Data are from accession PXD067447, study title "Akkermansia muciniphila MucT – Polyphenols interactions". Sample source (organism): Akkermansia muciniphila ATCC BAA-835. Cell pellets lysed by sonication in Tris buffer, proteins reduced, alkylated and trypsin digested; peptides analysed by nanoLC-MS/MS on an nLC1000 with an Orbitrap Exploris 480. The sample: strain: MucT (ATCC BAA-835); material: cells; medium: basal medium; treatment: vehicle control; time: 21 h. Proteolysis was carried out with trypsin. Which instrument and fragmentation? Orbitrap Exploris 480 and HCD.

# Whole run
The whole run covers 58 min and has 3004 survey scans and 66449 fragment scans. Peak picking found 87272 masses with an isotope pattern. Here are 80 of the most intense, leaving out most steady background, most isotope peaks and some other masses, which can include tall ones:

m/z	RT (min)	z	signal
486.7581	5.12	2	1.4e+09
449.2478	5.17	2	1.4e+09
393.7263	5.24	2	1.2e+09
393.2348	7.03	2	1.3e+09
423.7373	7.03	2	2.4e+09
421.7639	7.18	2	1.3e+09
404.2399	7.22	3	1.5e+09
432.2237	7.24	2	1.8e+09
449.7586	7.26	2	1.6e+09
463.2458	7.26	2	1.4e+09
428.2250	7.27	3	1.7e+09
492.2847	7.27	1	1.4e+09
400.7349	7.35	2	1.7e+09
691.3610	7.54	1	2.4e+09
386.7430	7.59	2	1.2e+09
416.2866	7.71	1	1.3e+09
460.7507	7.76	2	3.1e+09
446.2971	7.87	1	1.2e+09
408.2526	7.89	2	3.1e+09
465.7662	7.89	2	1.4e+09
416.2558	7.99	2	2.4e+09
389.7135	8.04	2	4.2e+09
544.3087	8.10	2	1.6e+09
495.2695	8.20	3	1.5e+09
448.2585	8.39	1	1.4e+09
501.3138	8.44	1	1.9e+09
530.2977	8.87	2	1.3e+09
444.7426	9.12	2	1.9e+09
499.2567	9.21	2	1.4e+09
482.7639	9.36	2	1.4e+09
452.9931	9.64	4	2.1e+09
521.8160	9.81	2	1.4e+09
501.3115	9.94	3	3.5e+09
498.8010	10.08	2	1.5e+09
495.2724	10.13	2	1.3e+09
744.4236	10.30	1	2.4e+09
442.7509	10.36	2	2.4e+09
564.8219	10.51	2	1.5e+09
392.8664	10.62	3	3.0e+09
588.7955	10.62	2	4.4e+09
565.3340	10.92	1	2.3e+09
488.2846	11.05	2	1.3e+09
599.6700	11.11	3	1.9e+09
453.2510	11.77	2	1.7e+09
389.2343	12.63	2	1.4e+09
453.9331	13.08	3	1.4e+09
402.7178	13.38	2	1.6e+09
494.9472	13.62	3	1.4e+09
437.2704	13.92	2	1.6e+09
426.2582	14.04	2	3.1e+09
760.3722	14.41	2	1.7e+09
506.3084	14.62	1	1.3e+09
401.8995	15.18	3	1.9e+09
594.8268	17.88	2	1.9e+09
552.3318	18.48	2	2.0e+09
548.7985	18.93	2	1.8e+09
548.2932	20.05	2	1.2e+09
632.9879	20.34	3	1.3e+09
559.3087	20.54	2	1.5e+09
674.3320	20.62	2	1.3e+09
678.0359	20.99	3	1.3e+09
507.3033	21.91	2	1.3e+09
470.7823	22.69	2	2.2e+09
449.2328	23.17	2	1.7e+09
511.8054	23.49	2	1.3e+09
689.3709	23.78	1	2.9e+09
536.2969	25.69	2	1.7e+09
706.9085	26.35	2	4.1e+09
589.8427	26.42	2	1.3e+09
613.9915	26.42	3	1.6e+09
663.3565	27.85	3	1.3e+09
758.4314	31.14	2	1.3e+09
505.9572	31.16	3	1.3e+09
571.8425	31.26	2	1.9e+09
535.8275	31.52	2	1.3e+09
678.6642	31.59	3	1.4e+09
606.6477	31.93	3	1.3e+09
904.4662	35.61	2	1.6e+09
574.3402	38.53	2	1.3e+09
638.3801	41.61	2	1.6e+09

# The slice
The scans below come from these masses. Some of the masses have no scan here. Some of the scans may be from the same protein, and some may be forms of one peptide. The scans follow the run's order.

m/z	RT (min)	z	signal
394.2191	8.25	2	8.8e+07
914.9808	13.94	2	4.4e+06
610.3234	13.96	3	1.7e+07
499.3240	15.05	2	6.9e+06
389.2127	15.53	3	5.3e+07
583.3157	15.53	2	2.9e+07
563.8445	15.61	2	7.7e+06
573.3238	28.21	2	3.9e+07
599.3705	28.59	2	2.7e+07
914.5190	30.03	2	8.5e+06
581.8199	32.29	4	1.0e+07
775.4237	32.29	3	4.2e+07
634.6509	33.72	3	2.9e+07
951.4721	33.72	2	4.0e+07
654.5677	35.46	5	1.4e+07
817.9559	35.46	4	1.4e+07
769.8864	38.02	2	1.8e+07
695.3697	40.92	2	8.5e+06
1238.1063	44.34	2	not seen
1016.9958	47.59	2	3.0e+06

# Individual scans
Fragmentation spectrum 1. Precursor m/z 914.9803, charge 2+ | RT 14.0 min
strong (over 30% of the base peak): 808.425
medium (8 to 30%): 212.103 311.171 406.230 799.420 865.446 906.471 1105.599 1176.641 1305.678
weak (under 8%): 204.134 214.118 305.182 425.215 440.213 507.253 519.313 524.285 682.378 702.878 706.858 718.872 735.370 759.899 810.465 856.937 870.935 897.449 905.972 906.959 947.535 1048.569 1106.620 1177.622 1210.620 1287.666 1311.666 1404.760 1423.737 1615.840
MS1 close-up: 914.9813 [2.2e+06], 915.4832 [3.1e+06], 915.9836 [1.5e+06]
Matches:
  VNPNVEAGTHKYITTGK (0.99)
Fragment matches: 204.13 [y(2)], 212.10 [NP internal], 214.12 [b(2)], 305.18 [y(3)], 311.17 [b(3)], 406.23 [y(4)], 425.22 [b(4)], 440.21 [PNVE internal], 507.25 [b(5)-NH3], 519.31 [y(5)], 524.29 [b(5)], 682.38 [y(6)], 702.88 [y(13)++], 759.90 [y(14)++], 799.42 [y(15)-H2O++], 808.43 [y(15)++], 810.47 [y(7)], 856.94 [y(16)-NH3++], 865.45 [y(16)++], 905.97 [prec-H2O++], 906.47 [prec-NH3++], 947.54 [y(8)], 1048.57 [y(9)], 1105.60 [y(10)], 1176.64 [y(11)], 1287.67 [y(12)-H2O], 1305.68 [y(12)], 1404.76 [y(13)], 1423.74 [b(13)], 1615.84 [y(15)]

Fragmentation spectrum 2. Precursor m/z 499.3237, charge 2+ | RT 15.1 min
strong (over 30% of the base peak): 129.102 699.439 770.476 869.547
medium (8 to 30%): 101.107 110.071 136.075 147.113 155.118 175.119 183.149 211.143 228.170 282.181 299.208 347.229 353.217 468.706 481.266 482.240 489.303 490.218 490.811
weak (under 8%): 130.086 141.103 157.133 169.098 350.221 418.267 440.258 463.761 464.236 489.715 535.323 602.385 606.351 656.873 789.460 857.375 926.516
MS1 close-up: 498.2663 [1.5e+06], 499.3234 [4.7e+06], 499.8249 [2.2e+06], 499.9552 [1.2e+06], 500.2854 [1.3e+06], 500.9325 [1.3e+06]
Matches:
  KVAPLAASLK (0.99)
Fragment matches: 101.11 [a(1)], 129.10 [y(1)-H2O], 130.09 [y(1)-NH3], 141.10 [AP-CO internal], 147.11 [y(1)], 169.10 [AP internal], 211.14 [b(2)-NH3], 228.17 [b(2)], 282.18 [b(3)-NH3], 299.21 [b(3)], 347.23 [y(3)], 350.22 [y(7)++], 353.22 [APLA internal], 418.27 [y(4)], 489.30 [y(5)], 490.81 [prec-NH3++], 602.39 [y(6)], 699.44 [y(7)], 770.48 [y(8)], 869.55 [y(9)]

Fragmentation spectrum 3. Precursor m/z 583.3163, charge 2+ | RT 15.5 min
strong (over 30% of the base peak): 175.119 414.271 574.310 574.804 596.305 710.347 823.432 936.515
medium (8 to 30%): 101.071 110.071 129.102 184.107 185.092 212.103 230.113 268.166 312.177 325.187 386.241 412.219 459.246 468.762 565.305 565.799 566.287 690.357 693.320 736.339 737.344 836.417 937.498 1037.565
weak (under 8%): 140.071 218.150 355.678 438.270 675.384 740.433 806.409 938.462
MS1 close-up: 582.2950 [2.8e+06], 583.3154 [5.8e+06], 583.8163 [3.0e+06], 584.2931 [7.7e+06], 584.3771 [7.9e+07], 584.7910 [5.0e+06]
Matches:
  QTILNHFHR (0.99)
Fragment matches: 101.07 [a(1)], 110.07 [immonium H], 175.12 [y(1)], 212.10 [b(2)-H2O], 230.11 [b(2)], 312.18 [y(2)], 325.19 [b(3)-H2O], 355.68 [y(5)++], 412.22 [y(6)++], 438.27 [b(4)-H2O], 459.25 [y(3)], 468.76 [y(7)++], 574.31 [prec-H2O++], 574.80 [prec-NH3++], 596.31 [y(4)], 690.36 [b(6)-NH3], 693.32 [y(5)-NH3], 710.35 [y(5)], 806.41 [y(6)-NH3], 823.43 [y(6)], 936.52 [y(7)], 1037.57 [y(8)]

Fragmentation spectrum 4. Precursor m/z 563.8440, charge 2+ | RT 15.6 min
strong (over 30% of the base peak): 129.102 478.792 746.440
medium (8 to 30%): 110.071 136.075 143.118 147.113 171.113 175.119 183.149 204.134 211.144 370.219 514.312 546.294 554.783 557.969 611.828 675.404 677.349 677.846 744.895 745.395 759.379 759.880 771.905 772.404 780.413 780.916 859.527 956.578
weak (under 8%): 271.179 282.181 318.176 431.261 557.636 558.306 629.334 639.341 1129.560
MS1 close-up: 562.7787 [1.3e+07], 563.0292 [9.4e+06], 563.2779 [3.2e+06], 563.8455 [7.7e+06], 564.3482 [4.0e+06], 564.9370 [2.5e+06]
Matches:
  VAPLAASLKEK (0.99)
Fragment matches: 129.10 [y(1)-H2O], 143.12 [a(2)], 147.11 [y(1)], 171.11 [b(2)], 282.18 [APL internal], 478.79 [y(9)++], 514.31 [y(10)++], 675.40 [y(6)], 746.44 [y(7)], 859.53 [y(8)], 956.58 [y(9)]

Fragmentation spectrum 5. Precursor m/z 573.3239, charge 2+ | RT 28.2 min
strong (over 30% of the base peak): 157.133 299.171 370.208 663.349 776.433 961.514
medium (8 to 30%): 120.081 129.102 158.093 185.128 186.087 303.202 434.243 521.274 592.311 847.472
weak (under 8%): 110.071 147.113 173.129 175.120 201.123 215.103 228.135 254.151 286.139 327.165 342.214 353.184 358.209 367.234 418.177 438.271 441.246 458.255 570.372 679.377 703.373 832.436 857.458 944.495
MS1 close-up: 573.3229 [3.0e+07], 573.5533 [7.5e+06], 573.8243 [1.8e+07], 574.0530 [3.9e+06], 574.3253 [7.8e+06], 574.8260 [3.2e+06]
Matches:
  AINAIAASMGVK (0.99)
Fragment matches: 129.10 [y(1)-H2O], 147.11 [y(1)], 157.13 [a(2)], 158.09 [NA-CO internal], 185.13 [b(2)], 186.09 [NA internal], 228.14 [IN internal], 299.17 [b(3)], 303.20 [y(3)], 342.21 [a(4)], 353.18 [b(4)-NH3], 370.21 [b(4)], 434.24 [y(4)], 521.27 [y(5)], 592.31 [y(6)], 663.35 [y(7)], 776.43 [y(8)], 847.47 [y(9)], 944.50 [y(10)-NH3], 961.51 [y(10)]

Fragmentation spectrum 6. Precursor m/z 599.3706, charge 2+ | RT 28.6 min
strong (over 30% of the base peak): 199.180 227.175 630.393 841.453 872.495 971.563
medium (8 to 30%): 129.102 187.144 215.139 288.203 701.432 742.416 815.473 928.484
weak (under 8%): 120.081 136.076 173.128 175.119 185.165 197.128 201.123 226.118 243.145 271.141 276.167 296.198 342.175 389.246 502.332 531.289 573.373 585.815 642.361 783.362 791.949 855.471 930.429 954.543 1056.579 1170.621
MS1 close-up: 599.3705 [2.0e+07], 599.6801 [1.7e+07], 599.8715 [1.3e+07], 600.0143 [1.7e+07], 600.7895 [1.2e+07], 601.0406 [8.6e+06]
Matches:
  LIVGNAGALITR (0.99)
Fragment matches: 175.12 [y(1)], 199.18 [a(2)], 227.18 [b(2)], 271.14 [VGN internal], 276.17 [y(2)], 342.18 [VGNA internal], 389.25 [y(3)], 502.33 [y(4)], 573.37 [y(5)], 630.39 [y(6)], 701.43 [y(7)], 815.47 [y(8)], 855.47 [y(9)-NH3], 872.50 [y(9)], 954.54 [y(10)-NH3], 971.56 [y(10)]
Likely interfering peptide: LTVSLLNKSPNVQDLR/3 at m/z 599.68, with 215.14 [b(2)], 288.20 [y(2)], 531.29 [y(4)], 841.45 [y(7)], 928.48 [y(8)], 1056.58 [y(9)], 1170.62 [y(10)]

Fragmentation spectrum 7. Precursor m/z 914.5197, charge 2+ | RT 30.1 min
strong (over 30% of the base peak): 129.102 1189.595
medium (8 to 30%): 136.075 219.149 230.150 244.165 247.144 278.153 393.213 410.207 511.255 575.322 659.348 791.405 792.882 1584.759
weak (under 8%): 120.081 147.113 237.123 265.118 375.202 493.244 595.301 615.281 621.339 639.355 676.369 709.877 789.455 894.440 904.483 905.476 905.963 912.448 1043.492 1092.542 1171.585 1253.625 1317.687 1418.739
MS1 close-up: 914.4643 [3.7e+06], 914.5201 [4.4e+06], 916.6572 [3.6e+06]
Matches:
  LREALAPLNAEVAYAVK (0.60)
Fragment matches: 129.10 [y(1)-H2O], 136.08 [immonium Y], 147.11 [y(1)], 639.36 [b(12)++]

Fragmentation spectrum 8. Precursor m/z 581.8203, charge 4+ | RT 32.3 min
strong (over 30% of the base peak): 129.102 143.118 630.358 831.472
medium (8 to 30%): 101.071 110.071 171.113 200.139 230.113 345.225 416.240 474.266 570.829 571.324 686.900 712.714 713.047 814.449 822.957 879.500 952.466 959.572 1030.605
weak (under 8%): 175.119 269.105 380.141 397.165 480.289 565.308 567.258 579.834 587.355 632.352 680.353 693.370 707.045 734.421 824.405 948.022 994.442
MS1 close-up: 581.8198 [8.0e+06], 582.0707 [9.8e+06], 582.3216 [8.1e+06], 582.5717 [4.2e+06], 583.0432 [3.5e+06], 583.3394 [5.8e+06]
Matches:
  GLQMHIGSQLTQAKPFLEAVR (0.99)
Fragment matches: 101.07 [immonium Q], 110.07 [immonium H], 143.12 [a(2)], 171.11 [b(2)], 175.12 [y(1)], 200.14 [AK internal], 230.11 [TQ internal], 269.11 [MH internal], 345.23 [y(3)], 397.17 [QMH internal], 416.24 [y(7)++], 474.27 [y(4)], 480.29 [y(8)++], 570.83 [y(10)-H2O++], 571.32 [y(10)-NH3++], 579.83 [y(10)++], 587.36 [y(5)], 630.36 [y(11)++], 632.35 [y(17)+++], 680.35 [b(6)], 686.90 [y(12)++], 734.42 [y(6)], 814.45 [y(7)-NH3], 822.96 [y(15)++], 824.41 [b(8)], 831.47 [y(7)], 879.50 [y(16)++], 948.02 [y(17)++], 952.47 [b(9)], 959.57 [y(8)], 1030.61 [y(9)]

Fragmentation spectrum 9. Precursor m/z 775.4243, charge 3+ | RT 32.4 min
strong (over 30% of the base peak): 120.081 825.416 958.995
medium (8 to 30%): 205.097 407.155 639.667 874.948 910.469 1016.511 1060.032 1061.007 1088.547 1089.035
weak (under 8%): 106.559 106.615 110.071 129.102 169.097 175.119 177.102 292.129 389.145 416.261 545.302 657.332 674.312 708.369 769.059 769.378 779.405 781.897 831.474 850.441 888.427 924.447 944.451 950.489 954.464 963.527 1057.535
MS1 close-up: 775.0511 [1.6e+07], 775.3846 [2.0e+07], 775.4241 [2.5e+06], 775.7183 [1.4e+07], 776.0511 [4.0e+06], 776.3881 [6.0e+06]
Matches:
  GLQMHIGSQLTQAKPFLEAVR (0.60)
Fragment matches: 110.07 [immonium H], 120.08 [immonium F], 175.12 [y(1)], 831.47 [y(7)]
Likely interfering peptide: FGSDPAVSQERADIAAYEAAVR/3 at m/z 775.05, with 205.10 [b(2)], 292.13 [b(3)], 407.16 [b(4)], 416.26 [y(4)], 545.30 [y(5)], 674.31 [b(7)], 708.37 [y(6)], 779.41 [y(7)], 850.44 [y(8)], 963.53 [y(9)]

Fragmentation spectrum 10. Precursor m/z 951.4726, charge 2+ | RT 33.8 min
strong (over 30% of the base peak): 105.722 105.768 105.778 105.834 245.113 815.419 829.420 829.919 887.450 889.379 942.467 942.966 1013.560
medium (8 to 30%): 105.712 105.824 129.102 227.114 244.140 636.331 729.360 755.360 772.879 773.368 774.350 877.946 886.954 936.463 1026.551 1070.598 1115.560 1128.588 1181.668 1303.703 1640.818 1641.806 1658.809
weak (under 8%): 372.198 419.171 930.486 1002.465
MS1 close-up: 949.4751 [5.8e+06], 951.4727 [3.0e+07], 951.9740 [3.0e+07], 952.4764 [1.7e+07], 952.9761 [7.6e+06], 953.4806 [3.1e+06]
Matches:
  SRQSWEDLIRGESIPE (0.99)
Fragment matches: 227.11 [b(2)-NH3], 244.14 [b(2)], 245.11 [y(2)], 372.20 [b(3)], 636.33 [b(10)++], 729.36 [b(12)++], 772.88 [b(13)++], 774.35 [b(6)], 829.42 [b(14)++], 829.92 [y(14)++], 877.95 [b(15)++], 889.38 [b(7)], 942.47 [prec-H2O++], 942.97 [prec-NH3++], 1002.47 [b(8)], 1013.56 [y(9)], 1115.56 [b(9)], 1128.59 [y(10)], 1640.82 [b(14)-NH3], 1658.81 [y(14)]

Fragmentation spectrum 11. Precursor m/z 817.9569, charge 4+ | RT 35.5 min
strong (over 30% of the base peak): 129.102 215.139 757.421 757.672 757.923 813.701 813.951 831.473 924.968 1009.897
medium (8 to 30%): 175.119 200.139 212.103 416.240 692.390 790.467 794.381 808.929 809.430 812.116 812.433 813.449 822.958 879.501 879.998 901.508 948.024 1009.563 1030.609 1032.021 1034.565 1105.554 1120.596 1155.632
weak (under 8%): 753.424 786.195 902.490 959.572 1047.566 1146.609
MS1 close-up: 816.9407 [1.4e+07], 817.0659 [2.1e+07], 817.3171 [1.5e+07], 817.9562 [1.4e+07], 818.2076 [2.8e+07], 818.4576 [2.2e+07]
Against scan 8, the neutral mass is about 944.55 Da heavier. The peaks in common include that scan's y(1), y(7), y(7)++, y(8), y(9), y(15)++, y(16)++ and y(17)++.
Matches:
  ELPNLHLKGLQMHIGSQLTQAKPFLEAVR (0.90)
Fragment matches: 175.12 [y(1)], 200.14 [AK internal], 212.10 [PN internal], 215.14 [a(2)], 416.24 [y(7)++], 757.42 [y(27)++++], 757.67 [y(27)++++ M+1], 757.92 [y(27)++++ M+2], 813.45 [b(22)+++], 813.70 [prec-NH3++++], 813.95 [y(15)-H2O++], 822.96 [y(15)++], 831.47 [y(7)], 879.50 [y(16)++], 880.00 [y(16)++ M+1], 901.51 [y(24)+++], 948.02 [y(17)++], 959.57 [y(8)], 1009.56 [y(27)+++], 1009.90 [y(27)+++ M+1], 1030.61 [y(9)], 1047.57 [b(19)-NH3++], 1146.61 [b(21)-H2O++], 1155.63 [b(21)++]

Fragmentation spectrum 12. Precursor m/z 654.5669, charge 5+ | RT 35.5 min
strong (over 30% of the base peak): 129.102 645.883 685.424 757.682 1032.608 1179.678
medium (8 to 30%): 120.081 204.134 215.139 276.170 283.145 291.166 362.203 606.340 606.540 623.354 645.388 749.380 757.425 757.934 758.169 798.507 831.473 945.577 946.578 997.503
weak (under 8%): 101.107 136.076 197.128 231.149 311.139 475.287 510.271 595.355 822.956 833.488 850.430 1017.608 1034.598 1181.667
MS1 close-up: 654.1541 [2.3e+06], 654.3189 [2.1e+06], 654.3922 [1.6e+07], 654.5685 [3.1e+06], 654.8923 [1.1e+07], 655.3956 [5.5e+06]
Matches:
  ELPNLHLKGLQMHIGSQLTQAKPFLEAVR (0.60)
Fragment matches: 101.11 [immonium K], 120.08 [immonium F], 215.14 [a(2)], 822.96 [y(15)++], 831.47 [y(7)]
Likely interfering peptide: KFSFLPIIASGK/2 at m/z 654.39, with 204.13 [y(2)], 276.17 [b(2)], 291.17 [y(3)], 362.20 [y(4)], 475.29 [y(5)], 510.27 [b(4)], 623.35 [b(5)], 685.42 [y(7)], 798.51 [y(8)], 833.49 [b(7)], 945.58 [y(9)], 946.58 [b(8)], 1017.61 [b(9)], 1032.61 [y(10)], 1179.68 [y(11)]

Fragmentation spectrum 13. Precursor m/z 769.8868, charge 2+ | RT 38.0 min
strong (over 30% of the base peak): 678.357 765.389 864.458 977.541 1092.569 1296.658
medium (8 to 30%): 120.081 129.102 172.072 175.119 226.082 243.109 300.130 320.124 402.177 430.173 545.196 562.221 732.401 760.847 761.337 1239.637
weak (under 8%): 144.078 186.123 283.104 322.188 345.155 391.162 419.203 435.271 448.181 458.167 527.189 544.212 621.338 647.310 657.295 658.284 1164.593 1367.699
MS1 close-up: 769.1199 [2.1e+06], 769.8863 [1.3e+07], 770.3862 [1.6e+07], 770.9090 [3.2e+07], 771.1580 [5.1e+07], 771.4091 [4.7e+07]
Matches:
  NGAGFDIVSGGELFR (0.99)
Fragment matches: 120.08 [immonium F], 144.08 [a(2)], 172.07 [b(2)], 175.12 [y(1)], 226.08 [b(3)-NH3], 243.11 [b(3)], 283.10 [b(4)-NH3], 300.13 [b(4)], 320.12 [GFD internal], 322.19 [y(2)], 391.16 [AGFD internal], 430.17 [b(5)-NH3], 435.27 [y(3)], 544.21 [b(6)-H2O], 545.20 [b(6)-NH3], 562.22 [b(6)], 621.34 [y(5)], 657.30 [b(7)-H2O], 658.28 [b(7)-NH3], 678.36 [y(6)], 765.39 [y(7)], 864.46 [y(8)], 977.54 [y(9)], 1092.57 [y(10)], 1239.64 [y(11)], 1296.66 [y(12)], 1367.70 [y(13)]

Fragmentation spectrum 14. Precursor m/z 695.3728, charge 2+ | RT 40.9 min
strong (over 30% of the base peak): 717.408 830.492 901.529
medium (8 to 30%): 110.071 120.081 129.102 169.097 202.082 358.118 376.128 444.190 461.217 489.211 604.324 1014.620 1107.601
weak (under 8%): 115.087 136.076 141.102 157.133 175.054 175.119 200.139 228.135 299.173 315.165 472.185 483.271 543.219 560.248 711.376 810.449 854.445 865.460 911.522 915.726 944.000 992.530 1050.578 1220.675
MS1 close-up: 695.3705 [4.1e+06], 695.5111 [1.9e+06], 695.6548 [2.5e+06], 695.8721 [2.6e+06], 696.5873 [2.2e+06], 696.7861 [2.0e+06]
Matches:
  ACSNIAILNLMAR (0.99)
Fragment matches: 175.05 [b(2)], 175.12 [y(1)], 200.14 [NI-CO internal], 202.08 [SN internal], 228.14 [NI internal], 299.17 [NIA internal], 315.17 [SNI internal], 358.12 [b(4)-H2O], 376.13 [b(4)], 461.22 [a(5)], 472.19 [b(5)-NH3], 489.21 [b(5)], 543.22 [b(6)-NH3], 560.25 [b(6)], 604.32 [y(5)], 717.41 [y(6)], 830.49 [y(7)], 901.53 [y(8)], 1014.62 [y(9)]

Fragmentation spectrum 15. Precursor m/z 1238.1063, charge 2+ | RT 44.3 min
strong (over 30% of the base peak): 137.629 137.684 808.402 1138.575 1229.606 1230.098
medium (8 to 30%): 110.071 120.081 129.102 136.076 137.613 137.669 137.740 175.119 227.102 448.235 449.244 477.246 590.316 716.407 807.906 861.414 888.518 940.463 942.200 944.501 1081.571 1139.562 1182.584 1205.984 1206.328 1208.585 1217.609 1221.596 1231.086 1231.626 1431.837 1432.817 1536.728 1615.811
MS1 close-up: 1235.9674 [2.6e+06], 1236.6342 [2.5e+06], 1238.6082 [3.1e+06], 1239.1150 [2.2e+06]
Matches:
  AENKFGVDFERIESLYEMAAR (0.90)
Fragment matches: 120.08 [immonium F], 136.08 [immonium Y], 175.12 [y(1)], 448.24 [y(4)], 807.91 [y(13)++], 861.41 [b(8)], 940.46 [y(8)], 1182.58 [y(10)], 1229.61 [prec-NH3++]

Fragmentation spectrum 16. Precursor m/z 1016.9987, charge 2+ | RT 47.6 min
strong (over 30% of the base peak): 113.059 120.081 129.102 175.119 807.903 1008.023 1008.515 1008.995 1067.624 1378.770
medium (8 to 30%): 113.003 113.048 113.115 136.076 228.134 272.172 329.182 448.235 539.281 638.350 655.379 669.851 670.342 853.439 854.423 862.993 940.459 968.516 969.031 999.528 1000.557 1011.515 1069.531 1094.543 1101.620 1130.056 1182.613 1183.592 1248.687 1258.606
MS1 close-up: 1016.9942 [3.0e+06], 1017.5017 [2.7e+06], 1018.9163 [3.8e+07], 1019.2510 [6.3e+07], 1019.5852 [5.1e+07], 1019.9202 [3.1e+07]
Against scan 15, the neutral mass is about 442.22 Da lighter. The peaks in common include that scan's y(1), y(4), y(8) and y(13)++.
Matches:
  FGVDFERIESLYEMAAR (0.90)
Fragment matches: 120.08 [immonium F], 136.08 [immonium Y], 175.12 [y(1)], 448.24 [y(4)], 669.85 [y(11)++], 807.90 [y(13)++], 940.46 [y(8)]

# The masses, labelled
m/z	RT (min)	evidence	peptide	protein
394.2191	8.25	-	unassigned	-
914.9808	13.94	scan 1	VNPNVEAGTHKYITTGK	lysA
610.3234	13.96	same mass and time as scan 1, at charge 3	VNPNVEAGTHKYITTGK	lysA
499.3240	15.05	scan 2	KVAPLAASLK	lysA
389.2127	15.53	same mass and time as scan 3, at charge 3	QTILNHFHR	lysA
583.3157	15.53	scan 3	QTILNHFHR	lysA
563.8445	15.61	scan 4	VAPLAASLKEK	lysA
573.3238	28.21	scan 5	AINAIAASMGVK	lysA
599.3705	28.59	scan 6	LIVGNAGALITR	lysA
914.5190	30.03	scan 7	LREALAPLNAEVAYAVK (uncertain)	lysA, if the peptide is right
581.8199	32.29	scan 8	GLQMHIGSQLTQAKPFLEAVR	lysA
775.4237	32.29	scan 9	GLQMHIGSQLTQAKPFLEAVR (uncertain)	lysA, if the peptide is right
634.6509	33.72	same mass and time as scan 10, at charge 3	SRQSWEDLIRGESIPE	lysA
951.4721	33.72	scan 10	SRQSWEDLIRGESIPE	lysA
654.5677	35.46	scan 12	ELPNLHLKGLQMHIGSQLTQAKPFLEAVR (uncertain)	lysA, if the peptide is right
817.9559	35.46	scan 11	ELPNLHLKGLQMHIGSQLTQAKPFLEAVR	lysA
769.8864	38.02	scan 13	NGAGFDIVSGGELFR	lysA
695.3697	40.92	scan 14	ACSNIAILNLMAR	lysA
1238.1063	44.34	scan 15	AENKFGVDFERIESLYEMAAR	lysA
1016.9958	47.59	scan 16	FGVDFERIESLYEMAAR	lysA

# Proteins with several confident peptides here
- Scans 1, 2, 3, 4, 5, 6, 8, 10, 11, 13, 14, 15 and 16: 13 peptides of Diaminopimelate decarboxylase (lysA, B2UQ22). These scans cover residues 35-43, 61-88, 132-143, 150-228, 290-301 and 414-429 of its 429 residues. Scans 7, 9 and 12 may belong here too.